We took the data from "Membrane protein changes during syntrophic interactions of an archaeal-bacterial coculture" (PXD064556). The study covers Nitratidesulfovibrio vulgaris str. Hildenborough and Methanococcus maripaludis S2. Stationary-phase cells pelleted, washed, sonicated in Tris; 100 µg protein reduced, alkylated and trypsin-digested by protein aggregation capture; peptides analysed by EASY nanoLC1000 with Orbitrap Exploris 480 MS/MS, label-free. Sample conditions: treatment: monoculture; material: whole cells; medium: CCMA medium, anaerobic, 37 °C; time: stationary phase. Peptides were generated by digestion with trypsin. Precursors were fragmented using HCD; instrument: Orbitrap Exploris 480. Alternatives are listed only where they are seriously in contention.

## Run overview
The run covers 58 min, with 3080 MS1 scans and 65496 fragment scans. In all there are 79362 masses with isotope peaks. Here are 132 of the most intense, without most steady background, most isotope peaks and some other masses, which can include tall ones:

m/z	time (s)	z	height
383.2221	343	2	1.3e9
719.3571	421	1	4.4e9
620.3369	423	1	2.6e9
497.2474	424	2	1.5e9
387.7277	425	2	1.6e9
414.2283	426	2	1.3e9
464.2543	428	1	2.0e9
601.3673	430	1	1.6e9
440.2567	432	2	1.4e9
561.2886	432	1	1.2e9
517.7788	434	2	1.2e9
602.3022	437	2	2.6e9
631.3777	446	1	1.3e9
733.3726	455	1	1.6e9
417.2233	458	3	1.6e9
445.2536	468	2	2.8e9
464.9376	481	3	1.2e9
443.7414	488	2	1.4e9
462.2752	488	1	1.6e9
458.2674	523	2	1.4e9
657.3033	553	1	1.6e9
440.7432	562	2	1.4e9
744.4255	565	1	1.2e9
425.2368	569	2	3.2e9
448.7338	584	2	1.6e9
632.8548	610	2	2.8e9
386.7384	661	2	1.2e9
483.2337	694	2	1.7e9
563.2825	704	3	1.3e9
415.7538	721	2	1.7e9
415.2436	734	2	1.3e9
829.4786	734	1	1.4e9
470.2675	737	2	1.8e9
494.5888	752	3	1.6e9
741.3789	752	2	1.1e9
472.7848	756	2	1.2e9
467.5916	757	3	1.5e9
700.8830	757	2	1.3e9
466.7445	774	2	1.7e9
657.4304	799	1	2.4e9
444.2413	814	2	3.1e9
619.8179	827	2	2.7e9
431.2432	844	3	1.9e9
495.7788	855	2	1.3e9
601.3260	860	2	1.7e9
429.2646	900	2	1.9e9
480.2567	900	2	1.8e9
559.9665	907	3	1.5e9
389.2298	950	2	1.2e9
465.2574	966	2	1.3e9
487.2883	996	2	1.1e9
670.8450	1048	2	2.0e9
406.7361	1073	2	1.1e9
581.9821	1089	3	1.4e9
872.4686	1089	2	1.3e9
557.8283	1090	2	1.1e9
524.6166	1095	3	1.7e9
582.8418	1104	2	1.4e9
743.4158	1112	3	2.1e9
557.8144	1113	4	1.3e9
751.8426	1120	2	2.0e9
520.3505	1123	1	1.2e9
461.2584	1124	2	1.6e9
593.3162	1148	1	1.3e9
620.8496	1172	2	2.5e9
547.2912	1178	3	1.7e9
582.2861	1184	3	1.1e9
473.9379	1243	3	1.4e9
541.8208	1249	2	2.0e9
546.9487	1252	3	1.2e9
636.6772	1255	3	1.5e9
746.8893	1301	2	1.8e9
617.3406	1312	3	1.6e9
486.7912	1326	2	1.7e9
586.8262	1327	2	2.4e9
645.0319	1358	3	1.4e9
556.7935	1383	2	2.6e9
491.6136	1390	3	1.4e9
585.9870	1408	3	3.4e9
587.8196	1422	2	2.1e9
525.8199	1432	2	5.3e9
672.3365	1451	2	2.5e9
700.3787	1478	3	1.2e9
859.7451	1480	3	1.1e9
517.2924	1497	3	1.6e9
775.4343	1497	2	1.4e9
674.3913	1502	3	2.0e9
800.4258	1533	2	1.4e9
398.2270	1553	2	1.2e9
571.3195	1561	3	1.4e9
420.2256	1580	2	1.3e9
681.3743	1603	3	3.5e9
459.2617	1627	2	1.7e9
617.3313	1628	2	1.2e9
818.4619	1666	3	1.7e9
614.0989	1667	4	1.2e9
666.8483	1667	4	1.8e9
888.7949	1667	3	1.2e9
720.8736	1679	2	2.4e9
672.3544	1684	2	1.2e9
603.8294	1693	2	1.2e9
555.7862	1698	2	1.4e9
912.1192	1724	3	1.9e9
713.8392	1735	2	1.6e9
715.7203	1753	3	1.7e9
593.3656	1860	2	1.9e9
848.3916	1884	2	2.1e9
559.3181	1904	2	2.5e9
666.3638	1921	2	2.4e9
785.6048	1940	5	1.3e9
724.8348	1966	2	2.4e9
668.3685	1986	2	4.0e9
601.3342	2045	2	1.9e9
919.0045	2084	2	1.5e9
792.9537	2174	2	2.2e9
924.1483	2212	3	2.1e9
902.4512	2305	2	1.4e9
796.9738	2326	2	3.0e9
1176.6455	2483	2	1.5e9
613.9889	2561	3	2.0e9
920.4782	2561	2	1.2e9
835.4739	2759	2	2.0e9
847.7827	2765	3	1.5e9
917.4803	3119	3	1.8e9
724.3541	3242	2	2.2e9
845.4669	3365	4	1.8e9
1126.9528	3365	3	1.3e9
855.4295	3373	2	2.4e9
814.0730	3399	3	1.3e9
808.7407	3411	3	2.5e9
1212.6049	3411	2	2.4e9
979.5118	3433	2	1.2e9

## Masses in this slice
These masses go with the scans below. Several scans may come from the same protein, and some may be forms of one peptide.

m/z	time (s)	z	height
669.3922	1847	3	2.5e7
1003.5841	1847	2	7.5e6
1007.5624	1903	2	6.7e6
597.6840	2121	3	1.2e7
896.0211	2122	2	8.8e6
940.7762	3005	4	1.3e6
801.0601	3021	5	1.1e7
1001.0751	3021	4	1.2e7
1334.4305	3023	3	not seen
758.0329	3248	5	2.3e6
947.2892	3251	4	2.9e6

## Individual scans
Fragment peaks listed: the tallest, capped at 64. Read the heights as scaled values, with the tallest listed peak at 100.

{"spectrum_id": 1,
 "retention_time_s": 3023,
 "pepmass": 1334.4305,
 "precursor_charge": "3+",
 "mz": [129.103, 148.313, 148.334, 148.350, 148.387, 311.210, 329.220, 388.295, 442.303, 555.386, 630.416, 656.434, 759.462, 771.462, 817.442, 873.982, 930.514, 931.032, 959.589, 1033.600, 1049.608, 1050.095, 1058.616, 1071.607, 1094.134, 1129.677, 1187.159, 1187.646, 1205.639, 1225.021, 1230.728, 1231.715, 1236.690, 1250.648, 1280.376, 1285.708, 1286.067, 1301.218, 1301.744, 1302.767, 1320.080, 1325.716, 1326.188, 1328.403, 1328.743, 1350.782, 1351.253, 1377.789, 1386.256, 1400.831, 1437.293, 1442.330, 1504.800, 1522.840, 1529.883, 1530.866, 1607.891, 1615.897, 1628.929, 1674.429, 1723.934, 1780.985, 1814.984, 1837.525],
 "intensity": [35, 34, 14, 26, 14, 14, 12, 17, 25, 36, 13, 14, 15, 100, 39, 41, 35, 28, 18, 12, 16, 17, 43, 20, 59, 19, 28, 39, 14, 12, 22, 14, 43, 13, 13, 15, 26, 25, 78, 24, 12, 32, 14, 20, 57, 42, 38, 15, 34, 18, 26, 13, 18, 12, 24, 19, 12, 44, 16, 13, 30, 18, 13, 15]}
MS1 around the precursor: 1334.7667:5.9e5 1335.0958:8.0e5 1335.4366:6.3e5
Labelled peaks: y(1)-H2O at 129.103; b(3)-H2O at 311.210; b(3) at 329.220; y(3) at 388.295; b(4) at 442.303; b(5) at 555.386; y(5) at 630.416; b(6) at 656.434; y(6) at 759.462; b(7) at 771.462; b(15)^2+ at 817.442; b(16)^2+ at 873.982; b(17)^2+ at 930.514; y(8) at 959.589; b(19)-H2O^2+ at 1049.608; b(19)-NH3^2+ at 1050.095; b(19)^2+ at 1058.616; y(20)^2+ at 1071.607; b(20)^2+ at 1094.134; y(10) at 1129.677; b(22)^2+ at 1187.159; y(34)^3+ at 1225.021; y(11) at 1230.728; b(23)^2+ at 1236.690; b(24)^2+ at 1301.218; y(12) at 1301.744; parent-H2O^3+ at 1328.403; parent-NH3^3+ at 1328.743; y(26)^2+ at 1377.789; b(26)^2+ at 1386.256; y(13) at 1400.831; y(14) at 1529.883; y(30)^2+ at 1615.897; y(15) at 1628.929; y(32)^2+ at 1723.934; y(17) at 1814.984
Candidate peptides:
1. SKILITDPLHESAVEILKQAGEVEVATGLTVEELKLK | secure

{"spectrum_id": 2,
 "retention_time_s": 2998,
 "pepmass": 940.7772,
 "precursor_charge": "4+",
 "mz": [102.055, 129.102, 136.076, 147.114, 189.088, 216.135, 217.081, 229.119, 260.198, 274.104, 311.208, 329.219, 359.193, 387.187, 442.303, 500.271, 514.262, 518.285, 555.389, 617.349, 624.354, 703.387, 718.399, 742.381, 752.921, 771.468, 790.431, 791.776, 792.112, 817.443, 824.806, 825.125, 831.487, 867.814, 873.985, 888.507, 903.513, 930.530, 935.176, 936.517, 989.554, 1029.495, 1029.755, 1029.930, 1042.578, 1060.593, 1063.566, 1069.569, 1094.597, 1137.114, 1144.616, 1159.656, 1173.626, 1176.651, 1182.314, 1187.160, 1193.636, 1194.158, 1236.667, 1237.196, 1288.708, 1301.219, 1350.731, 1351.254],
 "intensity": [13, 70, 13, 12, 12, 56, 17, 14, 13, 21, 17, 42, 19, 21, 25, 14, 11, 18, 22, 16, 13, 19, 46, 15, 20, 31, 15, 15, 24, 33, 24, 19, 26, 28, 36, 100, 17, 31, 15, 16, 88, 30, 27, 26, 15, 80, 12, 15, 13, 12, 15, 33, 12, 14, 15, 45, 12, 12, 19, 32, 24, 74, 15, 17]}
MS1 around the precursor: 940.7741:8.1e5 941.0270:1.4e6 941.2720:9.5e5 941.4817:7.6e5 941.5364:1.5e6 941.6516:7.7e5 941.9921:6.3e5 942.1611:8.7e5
Relative to scan 1, the neutral mass is about 241.19 Da lighter. Recurring here: scan 1's b(4), b(5), b(7), b(15)^2+, b(16)^2+, b(17)^2+, b(22)^2+ and b(24)^2+. Moved by the same mass: scan 1's y(6) to 518.285 (y(4) here), y(8) to 718.399 (y(6) here), y(10) to 888.507 (y(8) here), y(11) to 989.554 (y(9) here), y(13) to 1159.656 (y(11) here).
Labelled peaks: immonium E at 102.055; y(1)-H2O at 129.102; y(1) at 147.114; int(TD-CO) at 189.088; b(2) at 216.135; int(TD) at 217.081; int(VE) at 229.119; y(2) at 260.198; b(3)-H2O at 311.208; b(3) at 329.219; int(ESAV) at 387.187; b(4) at 442.303; y(4)-H2O at 500.271; y(4) at 518.285; b(5) at 555.389; y(5) at 617.349; b(11)^2+ at 624.354; b(13)^2+ at 703.387; y(6) at 718.399; b(14)^2+ at 752.921; b(7) at 771.468; b(22)^3+ at 791.776; b(22)^3+ isotope at 792.112; b(15)^2+ at 817.443; b(23)^3+ at 824.806; y(7) at 831.487; b(24)^3+ at 867.814; b(16)^2+ at 873.985; y(8) at 888.507; b(17)^2+ at 930.530; parent-NH3^4+ at 936.517; y(9) at 989.554; y(10)-H2O at 1042.578; y(10) at 1060.593; y(32)^3+ at 1144.616; y(11) at 1159.656; y(33)^3+ at 1182.314; b(22)^2+ at 1187.160; y(12) at 1288.708; b(24)^2+ at 1301.219; b(25)^2+ at 1350.731
Candidate peptides:
1. SKILITDPLHESAVEILKQAGEVEVATGLTVEELK | secure

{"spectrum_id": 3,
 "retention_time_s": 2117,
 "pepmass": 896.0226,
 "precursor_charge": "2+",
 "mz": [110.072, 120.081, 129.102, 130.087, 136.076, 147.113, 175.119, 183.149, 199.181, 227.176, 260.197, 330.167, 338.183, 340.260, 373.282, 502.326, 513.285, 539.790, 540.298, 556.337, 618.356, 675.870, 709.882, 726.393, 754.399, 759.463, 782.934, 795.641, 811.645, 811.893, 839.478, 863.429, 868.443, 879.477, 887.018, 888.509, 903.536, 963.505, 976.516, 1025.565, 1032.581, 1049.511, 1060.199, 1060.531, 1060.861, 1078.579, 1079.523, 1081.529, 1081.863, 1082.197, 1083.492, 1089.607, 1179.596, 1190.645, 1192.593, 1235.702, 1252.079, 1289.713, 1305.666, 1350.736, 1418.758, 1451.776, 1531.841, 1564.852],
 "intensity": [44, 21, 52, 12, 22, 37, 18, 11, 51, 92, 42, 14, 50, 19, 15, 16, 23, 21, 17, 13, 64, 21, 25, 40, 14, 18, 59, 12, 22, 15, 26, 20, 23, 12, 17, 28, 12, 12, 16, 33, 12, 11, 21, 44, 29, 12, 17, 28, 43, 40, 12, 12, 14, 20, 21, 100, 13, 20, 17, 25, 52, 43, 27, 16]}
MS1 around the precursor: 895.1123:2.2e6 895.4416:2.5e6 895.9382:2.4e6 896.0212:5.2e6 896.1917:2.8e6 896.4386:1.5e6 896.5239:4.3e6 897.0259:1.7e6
Labelled peaks: immonium H at 110.072; y(1)-H2O at 129.102; y(1)-NH3 at 130.087; y(1) at 147.113; a(2) at 199.181; b(2) at 227.176; y(2) at 260.197; int(ITD) at 330.167; b(3) at 340.260; y(3) at 373.282; y(4) at 502.326; y(9)^2+ at 513.285; b(5) at 556.337; y(11)^2+ at 618.356; y(12)^2+ at 675.870; b(13)^2+ at 709.882; y(13)^2+ at 726.393; y(7) at 759.463; y(14)^2+ at 782.934; y(15)^2+ at 839.478; parent-H2O^2+ at 887.018; y(8) at 888.509; b(8) at 903.536; y(9) at 1025.565; b(9) at 1032.581; b(11) at 1190.645; y(11) at 1235.702; b(12) at 1289.713; y(12) at 1350.736; b(13) at 1418.758; y(13) at 1451.776; b(14) at 1531.841; y(14) at 1564.852
Candidate peptides:
1. ILITDPLHESAVEILK | secure

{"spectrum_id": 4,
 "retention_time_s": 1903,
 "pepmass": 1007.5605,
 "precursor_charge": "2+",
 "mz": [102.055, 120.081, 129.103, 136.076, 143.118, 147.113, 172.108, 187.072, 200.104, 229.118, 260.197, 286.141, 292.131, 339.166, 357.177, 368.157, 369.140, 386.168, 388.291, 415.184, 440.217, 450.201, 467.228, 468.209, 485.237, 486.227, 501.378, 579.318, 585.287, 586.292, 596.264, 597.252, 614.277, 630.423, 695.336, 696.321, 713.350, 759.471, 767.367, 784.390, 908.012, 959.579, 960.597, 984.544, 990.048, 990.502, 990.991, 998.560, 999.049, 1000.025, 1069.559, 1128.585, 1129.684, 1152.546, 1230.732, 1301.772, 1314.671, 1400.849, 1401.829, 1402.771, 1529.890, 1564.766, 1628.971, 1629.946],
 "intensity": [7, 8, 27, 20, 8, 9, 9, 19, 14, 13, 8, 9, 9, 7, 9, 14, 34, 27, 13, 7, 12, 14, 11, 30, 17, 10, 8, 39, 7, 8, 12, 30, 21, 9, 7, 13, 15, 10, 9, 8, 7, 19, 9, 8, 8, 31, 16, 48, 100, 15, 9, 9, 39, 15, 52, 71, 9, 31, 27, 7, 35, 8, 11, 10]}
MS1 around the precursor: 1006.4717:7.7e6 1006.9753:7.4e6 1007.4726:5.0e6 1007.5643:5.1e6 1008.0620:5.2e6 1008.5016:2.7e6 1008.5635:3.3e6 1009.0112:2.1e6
Labelled peaks: immonium E at 102.055; y(1)-H2O at 129.103; y(1) at 147.113; a(2) at 172.108; int(GE) at 187.072; b(2) at 200.104; int(EV) at 229.118; y(2) at 260.197; int(GEV) at 286.141; int(AGEV) at 357.177; b(4)-H2O at 368.157; b(4)-NH3 at 369.140; b(4) at 386.168; y(3) at 388.291; int(GEVE) at 415.184; b(5)-H2O at 467.228; b(5)-NH3 at 468.209; b(5) at 485.237; y(4) at 501.378; b(6)-H2O at 596.264; b(6)-NH3 at 597.252; b(6) at 614.277; y(5) at 630.423; b(7)-H2O at 695.336; b(7)-NH3 at 696.321; b(7) at 713.350; y(6) at 759.471; b(8)-NH3 at 767.367; b(8) at 784.390; y(17)^2+ at 908.012; y(8) at 959.579; parent-H2O^2+ at 998.560; parent-NH3^2+ at 999.049; y(10) at 1129.684; y(11) at 1230.732; y(12) at 1301.772; y(13) at 1400.849; y(14) at 1529.890; y(15) at 1628.971
Candidate peptides:
1. QAGEVEVATGLTVEELKLK | uncertain
2. QAGEVEVATGLTVEEIKLK | uncertain
Mass alone cannot separate the I and L versions.

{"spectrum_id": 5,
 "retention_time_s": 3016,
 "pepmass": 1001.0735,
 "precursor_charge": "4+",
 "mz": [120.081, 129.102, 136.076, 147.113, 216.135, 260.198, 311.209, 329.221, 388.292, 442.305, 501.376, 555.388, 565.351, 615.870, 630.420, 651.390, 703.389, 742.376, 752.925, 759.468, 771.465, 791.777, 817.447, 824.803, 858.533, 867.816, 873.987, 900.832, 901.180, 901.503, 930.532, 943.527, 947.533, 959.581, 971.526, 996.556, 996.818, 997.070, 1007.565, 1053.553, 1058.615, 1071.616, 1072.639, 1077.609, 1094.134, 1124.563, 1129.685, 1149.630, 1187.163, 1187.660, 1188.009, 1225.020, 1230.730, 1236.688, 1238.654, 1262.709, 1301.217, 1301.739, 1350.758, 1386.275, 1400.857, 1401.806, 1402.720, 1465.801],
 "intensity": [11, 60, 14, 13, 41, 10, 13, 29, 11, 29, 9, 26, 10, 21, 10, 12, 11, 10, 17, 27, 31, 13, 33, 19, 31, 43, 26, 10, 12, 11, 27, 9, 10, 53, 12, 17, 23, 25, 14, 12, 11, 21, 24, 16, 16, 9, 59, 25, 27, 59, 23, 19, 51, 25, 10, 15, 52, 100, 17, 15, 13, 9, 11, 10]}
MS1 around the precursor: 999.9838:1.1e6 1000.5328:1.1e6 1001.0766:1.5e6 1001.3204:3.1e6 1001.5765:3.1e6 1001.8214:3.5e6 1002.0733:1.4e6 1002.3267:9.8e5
The same neutral mass as scan 1, in a different charge state and at about the same time. Recurring here: scan 1's y(5), y(6), y(8), y(10), y(11), y(13), y(20)^2+ and y(34)^3+.
Labelled peaks: y(1)-H2O at 129.102; y(1) at 147.113; b(2) at 216.135; y(2) at 260.198; b(3)-H2O at 311.209; b(3) at 329.221; y(3) at 388.292; b(4) at 442.305; y(4) at 501.376; b(5) at 555.388; y(10)^2+ at 565.351; y(11)^2+ at 615.870; y(5) at 630.420; y(12)^2+ at 651.390; b(13)^2+ at 703.389; b(14)^2+ at 752.925; y(6) at 759.468; b(7) at 771.465; b(22)^3+ at 791.777; b(15)^2+ at 817.447; b(23)^3+ at 824.803; y(7) at 858.533; b(24)^3+ at 867.816; b(16)^2+ at 873.987; b(25)^3+ at 900.832; b(17)^2+ at 930.532; y(18)^2+ at 943.527; y(8) at 959.581; parent-H2O^4+ at 996.556; parent-NH3^4+ at 996.818; parent-NH3^4+ isotope at 997.070; y(19)^2+ at 1007.565; b(19)^2+ at 1058.615; y(20)^2+ at 1071.616; y(30)^3+ at 1077.609; b(20)^2+ at 1094.134; y(10) at 1129.685; y(32)^3+ at 1149.630; b(22)^2+ at 1187.163; b(22)^2+ isotope at 1187.660; y(34)^3+ at 1225.020; y(11) at 1230.730; b(23)^2+ at 1236.688; y(35)^3+ at 1262.709; b(24)^2+ at 1301.217; b(25)^2+ at 1350.758; b(26)^2+ at 1386.275; y(13) at 1400.857
Candidate peptides:
1. SKILITDPLHESAVEILKQAGEVEVATGLTVEELKLK | secure

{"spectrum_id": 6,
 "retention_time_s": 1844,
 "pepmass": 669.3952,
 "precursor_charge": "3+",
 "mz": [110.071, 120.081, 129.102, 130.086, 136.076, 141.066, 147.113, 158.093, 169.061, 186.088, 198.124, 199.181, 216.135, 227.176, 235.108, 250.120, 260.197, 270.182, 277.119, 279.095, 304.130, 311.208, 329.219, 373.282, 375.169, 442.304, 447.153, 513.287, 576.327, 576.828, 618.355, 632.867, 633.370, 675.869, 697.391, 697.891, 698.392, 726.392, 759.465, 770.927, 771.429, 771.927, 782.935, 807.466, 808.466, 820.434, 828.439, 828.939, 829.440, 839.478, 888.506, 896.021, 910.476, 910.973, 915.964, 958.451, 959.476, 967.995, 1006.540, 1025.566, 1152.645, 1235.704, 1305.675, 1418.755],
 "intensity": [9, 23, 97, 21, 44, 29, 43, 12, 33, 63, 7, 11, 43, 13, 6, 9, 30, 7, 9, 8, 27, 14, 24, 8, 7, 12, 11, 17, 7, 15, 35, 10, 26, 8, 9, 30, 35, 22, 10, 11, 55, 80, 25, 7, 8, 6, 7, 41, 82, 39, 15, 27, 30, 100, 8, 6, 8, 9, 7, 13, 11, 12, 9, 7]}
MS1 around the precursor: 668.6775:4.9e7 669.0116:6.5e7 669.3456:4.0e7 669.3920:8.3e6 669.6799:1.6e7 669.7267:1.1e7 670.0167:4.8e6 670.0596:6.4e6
Compared with scan 3, this peptide measures about 215.13 Da heavier. Recurring here: that scan's y(9), y(9)^2+, y(11), y(11)^2+, y(12)^2+, y(13)^2+, y(14)^2+ and y(15)^2+. Moved by the same mass: that scan's b(2) to 442.304 (b(4) here).
Labelled peaks: immonium H at 110.071; y(1)-H2O at 129.102; y(1)-NH3 at 130.086; y(1) at 147.113; b(2)-H2O at 198.124; b(2) at 216.135; y(2) at 260.197; b(3)-H2O at 311.208; b(3) at 329.219; y(3) at 373.282; b(4) at 442.304; y(9)^2+ at 513.287; y(11)^2+ at 618.355; y(12)^2+ at 675.869; y(13)^2+ at 726.392; y(7) at 759.465; y(14)^2+ at 782.935; y(15)^2+ at 839.478; y(8) at 888.506; y(16)^2+ at 896.021; y(9) at 1025.566; y(11) at 1235.704
Candidate peptides:
1. SKILITDPLHESAVEILK | secure

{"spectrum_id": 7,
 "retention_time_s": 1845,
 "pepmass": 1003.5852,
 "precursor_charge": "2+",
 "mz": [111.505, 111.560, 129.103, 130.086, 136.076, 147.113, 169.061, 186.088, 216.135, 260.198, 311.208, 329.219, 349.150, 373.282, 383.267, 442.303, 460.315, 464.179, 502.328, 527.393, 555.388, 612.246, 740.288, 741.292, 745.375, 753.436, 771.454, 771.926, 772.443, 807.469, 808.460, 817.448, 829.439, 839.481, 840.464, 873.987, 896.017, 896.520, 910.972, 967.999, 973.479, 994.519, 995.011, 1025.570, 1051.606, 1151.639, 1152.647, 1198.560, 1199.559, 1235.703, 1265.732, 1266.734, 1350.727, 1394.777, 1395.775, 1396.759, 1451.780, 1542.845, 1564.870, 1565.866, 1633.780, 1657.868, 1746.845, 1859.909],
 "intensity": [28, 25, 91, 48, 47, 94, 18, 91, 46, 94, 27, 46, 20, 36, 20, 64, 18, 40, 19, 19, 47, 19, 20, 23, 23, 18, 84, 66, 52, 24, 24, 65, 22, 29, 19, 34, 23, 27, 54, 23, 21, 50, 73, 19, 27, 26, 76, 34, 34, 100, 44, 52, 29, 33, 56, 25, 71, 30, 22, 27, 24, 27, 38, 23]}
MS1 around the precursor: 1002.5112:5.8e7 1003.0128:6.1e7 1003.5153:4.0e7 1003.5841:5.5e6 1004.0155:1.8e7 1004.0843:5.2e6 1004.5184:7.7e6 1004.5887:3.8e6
Same neutral mass as scan 6, in a different charge state and at about the same time. Shared peaks include scan 6's b(4), y(1), y(2), y(3), y(9), y(11), y(15)^2+ and y(16)^2+.
Labelled peaks: y(1)-H2O at 129.103; y(1)-NH3 at 130.086; y(1) at 147.113; b(2) at 216.135; y(2) at 260.198; b(3)-H2O at 311.208; b(3) at 329.219; y(3) at 373.282; b(4) at 442.303; y(4) at 502.328; a(5) at 527.393; b(5) at 555.388; b(15)^2+ at 817.448; y(15)^2+ at 839.481; b(16)^2+ at 873.987; y(16)^2+ at 896.017; y(16)^2+ isotope at 896.520; y(9) at 1025.570; y(11) at 1235.703; y(12) at 1350.727; y(13) at 1451.780; y(14) at 1564.870; y(14) isotope at 1565.866
Candidate peptides:
1. SKILITDPLHESAVEILK | secure
Looks chimeric with: ANYDFEITSRPSYSLLK (2+), giving b(2) at 186.088; b(3) at 349.150; y(4) at 460.315; b(4) at 464.179; b(6) at 740.288; y(10) at 1151.639

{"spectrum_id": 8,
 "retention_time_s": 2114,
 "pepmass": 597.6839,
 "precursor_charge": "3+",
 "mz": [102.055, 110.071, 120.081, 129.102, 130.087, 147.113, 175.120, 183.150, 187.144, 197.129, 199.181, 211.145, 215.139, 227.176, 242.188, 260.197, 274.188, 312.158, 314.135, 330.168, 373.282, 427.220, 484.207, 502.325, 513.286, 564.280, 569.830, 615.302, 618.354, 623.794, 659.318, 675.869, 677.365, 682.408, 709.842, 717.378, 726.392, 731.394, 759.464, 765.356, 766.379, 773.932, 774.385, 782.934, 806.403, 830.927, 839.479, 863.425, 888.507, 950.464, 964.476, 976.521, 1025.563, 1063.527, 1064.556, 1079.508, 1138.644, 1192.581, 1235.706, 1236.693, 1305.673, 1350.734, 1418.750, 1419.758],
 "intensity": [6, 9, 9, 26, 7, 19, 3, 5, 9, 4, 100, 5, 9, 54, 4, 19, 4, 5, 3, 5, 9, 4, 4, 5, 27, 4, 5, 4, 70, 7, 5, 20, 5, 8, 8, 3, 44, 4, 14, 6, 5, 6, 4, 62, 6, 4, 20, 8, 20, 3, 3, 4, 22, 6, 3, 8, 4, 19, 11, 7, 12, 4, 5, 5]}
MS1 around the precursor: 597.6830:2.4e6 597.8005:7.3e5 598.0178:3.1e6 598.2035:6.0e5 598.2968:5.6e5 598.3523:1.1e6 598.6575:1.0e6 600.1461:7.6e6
Same neutral mass as scan 3, in a different charge state and at about the same time. The peaks in common include that scan's y(9)^2+, y(11), y(11)^2+, y(12), y(12)^2+, y(13)^2+, y(14)^2+ and y(15)^2+.
Labelled peaks: immonium E at 102.055; immonium H at 110.071; y(1)-H2O at 129.102; y(1)-NH3 at 130.087; y(1) at 147.113; int(PL-CO) at 183.150; y(3)^2+ at 187.144; int(IT-H2O) at 197.129; a(2) at 199.181; int(PL) at 211.145; int(IT) at 215.139; b(2) at 227.176; y(2)-H2O at 242.188; y(2) at 260.197; int(ITD-H2O) at 312.158; int(TDP) at 314.135; int(ITD) at 330.168; y(3) at 373.282; int(ITDP) at 427.220; y(4) at 502.325; y(9)^2+ at 513.286; int(PLHES) at 564.280; y(10)^2+ at 569.830; y(11)^2+ at 618.354; y(12)^2+ at 675.869; y(13)^2+ at 726.392; y(7) at 759.464; y(14)-H2O^2+ at 773.932; y(14)^2+ at 782.934; y(15)^2+ at 839.479; y(8) at 888.507; y(9) at 1025.563; y(10) at 1138.644; y(11) at 1235.706; y(12) at 1350.734; b(13) at 1418.750; b(13) isotope at 1419.758
Candidate peptides:
1. ILITDPLHESAVEILK | secure

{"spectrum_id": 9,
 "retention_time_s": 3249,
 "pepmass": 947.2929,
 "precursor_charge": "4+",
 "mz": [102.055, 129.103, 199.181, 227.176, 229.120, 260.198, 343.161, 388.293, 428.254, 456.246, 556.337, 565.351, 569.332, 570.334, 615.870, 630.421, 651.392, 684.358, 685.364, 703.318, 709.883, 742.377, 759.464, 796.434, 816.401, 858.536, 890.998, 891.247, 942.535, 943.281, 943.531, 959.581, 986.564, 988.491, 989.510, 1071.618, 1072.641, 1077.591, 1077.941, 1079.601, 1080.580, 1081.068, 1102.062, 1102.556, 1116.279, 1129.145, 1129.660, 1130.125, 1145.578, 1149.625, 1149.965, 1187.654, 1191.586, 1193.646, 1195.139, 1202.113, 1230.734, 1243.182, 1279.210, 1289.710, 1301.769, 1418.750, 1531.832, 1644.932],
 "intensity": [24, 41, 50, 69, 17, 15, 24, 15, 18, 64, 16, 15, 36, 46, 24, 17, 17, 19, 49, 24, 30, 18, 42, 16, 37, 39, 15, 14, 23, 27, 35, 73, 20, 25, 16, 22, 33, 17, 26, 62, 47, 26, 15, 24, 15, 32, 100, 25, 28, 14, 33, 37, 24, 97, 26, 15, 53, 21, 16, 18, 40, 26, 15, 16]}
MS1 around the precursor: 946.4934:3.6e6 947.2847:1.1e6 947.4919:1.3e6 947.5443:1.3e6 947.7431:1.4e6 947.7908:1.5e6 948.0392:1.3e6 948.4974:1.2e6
Compared with scan 5, the neutral mass is about 215.12 Da lighter. Recurring here: that scan's y(10)^2+, y(11), y(11)^2+, y(12)^2+, y(18)^2+, y(20)^2+, y(30)^3+ and y(32)^3+. Shifted by that mass, divided by the ion's charge: that scan's b(4) to 227.176 (b(2) here), b(7) to 556.337 (b(5) here), b(15)^2+ to 709.883 (b(13)^2+ here), b(20)^2+ to 986.564 (b(18)^2+ here), b(22)^2+ to 1079.601 (b(20)^2+ here).
Labelled peaks: immonium E at 102.055; y(1)-H2O at 129.103; a(2) at 199.181; b(2) at 227.176; int(VE) at 229.120; y(2) at 260.198; y(3) at 388.293; b(5) at 556.337; y(10)^2+ at 565.351; y(11)^2+ at 615.870; y(5) at 630.421; y(12)^2+ at 651.392; b(13)^2+ at 709.883; y(6) at 759.464; y(7) at 858.536; y(8)-NH3 at 942.535; y(18)^2+ at 943.531; y(8) at 959.581; b(18)^2+ at 986.564; y(20)^2+ at 1071.618; y(30)^3+ at 1077.591; b(20)^2+ at 1079.601; b(21)^2+ at 1129.145; y(32)^3+ at 1149.625; y(32)^3+ isotope at 1149.965; b(22)^2+ at 1193.646; y(11) at 1230.734; b(23)^2+ at 1243.182; b(12) at 1289.710; y(12) at 1301.769; b(13) at 1418.750; b(14) at 1531.832; b(15) at 1644.932
Candidate peptides:
1. ILITDPLHESAVEILKQAGEVEVATGLTVEELKLK | secure

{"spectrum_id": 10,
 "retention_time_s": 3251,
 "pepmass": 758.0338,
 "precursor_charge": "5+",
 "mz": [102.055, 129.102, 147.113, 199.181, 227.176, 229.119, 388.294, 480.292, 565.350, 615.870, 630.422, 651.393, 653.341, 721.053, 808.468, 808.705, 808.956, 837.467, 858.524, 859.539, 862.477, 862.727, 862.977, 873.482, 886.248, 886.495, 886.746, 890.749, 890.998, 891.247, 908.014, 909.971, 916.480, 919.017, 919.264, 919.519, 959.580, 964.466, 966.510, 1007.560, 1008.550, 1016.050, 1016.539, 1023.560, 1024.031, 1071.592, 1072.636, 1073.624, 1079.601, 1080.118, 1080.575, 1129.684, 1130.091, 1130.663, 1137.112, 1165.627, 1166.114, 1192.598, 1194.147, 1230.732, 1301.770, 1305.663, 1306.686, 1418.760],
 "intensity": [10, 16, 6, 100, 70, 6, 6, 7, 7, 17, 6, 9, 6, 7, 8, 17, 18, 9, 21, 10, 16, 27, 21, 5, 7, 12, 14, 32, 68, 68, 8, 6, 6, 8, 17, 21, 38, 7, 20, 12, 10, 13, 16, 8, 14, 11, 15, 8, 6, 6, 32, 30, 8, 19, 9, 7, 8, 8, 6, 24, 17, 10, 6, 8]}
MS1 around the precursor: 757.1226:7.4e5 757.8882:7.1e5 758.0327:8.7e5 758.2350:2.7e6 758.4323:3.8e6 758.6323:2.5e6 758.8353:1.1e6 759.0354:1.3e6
Same neutral mass as scan 9, at another charge and at about the same time. The peaks in common include scan 9's y(5), y(7), y(8), y(10)^2+, y(11), y(11)^2+, y(12) and y(12)^2+.
Labelled peaks: immonium E at 102.055; y(1)-H2O at 129.102; y(1) at 147.113; a(2) at 199.181; b(2) at 227.176; y(3) at 388.294; y(8)^2+ at 480.292; y(10)^2+ at 565.350; y(11)^2+ at 615.870; y(5) at 630.422; y(12)^2+ at 651.393; y(7) at 858.524; b(25)^3+ at 886.495; y(17)^2+ at 908.014; y(8) at 959.580; y(19)^2+ at 1007.560; b(20)^2+ at 1079.601; y(10) at 1129.684; y(11) at 1230.732; y(12) at 1301.770; b(13) at 1418.760
Candidate peptides:
1. ILITDPLHESAVEILKQAGEVEVATGLTVEELKLK | probable

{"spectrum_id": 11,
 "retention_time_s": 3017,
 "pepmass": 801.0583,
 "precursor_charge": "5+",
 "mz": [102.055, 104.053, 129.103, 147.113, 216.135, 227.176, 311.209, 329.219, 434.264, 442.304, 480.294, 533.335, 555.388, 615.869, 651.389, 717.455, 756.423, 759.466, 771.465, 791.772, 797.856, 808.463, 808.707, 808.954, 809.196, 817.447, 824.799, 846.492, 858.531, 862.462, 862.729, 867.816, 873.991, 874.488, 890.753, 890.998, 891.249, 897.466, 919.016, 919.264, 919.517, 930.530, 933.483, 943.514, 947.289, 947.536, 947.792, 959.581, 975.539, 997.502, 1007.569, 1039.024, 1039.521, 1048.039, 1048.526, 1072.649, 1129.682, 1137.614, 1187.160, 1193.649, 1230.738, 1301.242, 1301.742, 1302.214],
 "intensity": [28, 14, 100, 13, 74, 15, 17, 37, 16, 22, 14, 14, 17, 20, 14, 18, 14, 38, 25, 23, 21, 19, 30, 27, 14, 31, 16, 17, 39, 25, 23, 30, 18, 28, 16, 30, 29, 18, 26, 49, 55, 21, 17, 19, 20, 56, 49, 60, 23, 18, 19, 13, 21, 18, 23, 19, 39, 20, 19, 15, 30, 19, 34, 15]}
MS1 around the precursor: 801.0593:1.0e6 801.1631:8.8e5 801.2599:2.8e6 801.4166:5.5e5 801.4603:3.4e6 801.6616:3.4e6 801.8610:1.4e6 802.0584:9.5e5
The same neutral mass as scan 5, in a different charge state and at about the same time. The peaks in common include scan 5's y(6), y(7), y(8), y(10), y(11), y(11)^2+, y(12)^2+ and y(19)^2+.
Labelled peaks: immonium E at 102.055; y(1)-H2O at 129.103; y(1) at 147.113; b(2) at 216.135; int(IL) at 227.176; b(3)-H2O at 311.209; b(3) at 329.219; b(4) at 442.304; y(8)^2+ at 480.294; b(5) at 555.388; y(11)^2+ at 615.869; y(12)^2+ at 651.389; y(6) at 759.466; b(7) at 771.465; b(22)^3+ at 791.772; b(15)^2+ at 817.447; b(23)^3+ at 824.799; y(7) at 858.531; b(24)^3+ at 867.816; b(16)^2+ at 873.991; b(16)^2+ isotope at 874.488; b(17)^2+ at 930.530; y(8) at 959.581; y(19)^2+ at 1007.569; y(10) at 1129.682; b(22)^2+ at 1187.160; y(11) at 1230.738
Candidate peptides:
1. SKILITDPLHESAVEILKQAGEVEVATGLTVEELKLK | secure
Looks chimeric with: TGETVKGEPAPEHLLYAAETMEEALVSTVK (4+), giving y(4) at 434.264; y(5) at 533.335; y(7) at 717.455; y(8) at 846.492; y(9) at 975.539

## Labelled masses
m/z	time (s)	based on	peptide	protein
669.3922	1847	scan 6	SKILITDPLHESAVEILK	serA
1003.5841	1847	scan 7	SKILITDPLHESAVEILK	serA
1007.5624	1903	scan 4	QAGEVEVATGLTVEELKLK (I or L uncertain)	serA
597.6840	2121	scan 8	ILITDPLHESAVEILK	serA
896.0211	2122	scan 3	ILITDPLHESAVEILK	serA
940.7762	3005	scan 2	SKILITDPLHESAVEILKQAGEVEVATGLTVEELK	serA
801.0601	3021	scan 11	SKILITDPLHESAVEILKQAGEVEVATGLTVEELKLK	serA
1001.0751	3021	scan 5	SKILITDPLHESAVEILKQAGEVEVATGLTVEELKLK	serA
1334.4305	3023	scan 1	SKILITDPLHESAVEILKQAGEVEVATGLTVEELKLK	serA
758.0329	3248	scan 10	ILITDPLHESAVEILKQAGEVEVATGLTVEELKLK	serA
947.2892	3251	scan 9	ILITDPLHESAVEILKQAGEVEVATGLTVEELKLK	serA

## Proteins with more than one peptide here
- Scans 1, 2, 3, 4, 5, 6, 7, 8, 9, 10 and 11: 6 peptides of D-3-phosphoglycerate dehydrogenase (serA, Q6LWW6). These scans cover residues 2-38 of its 523 residues.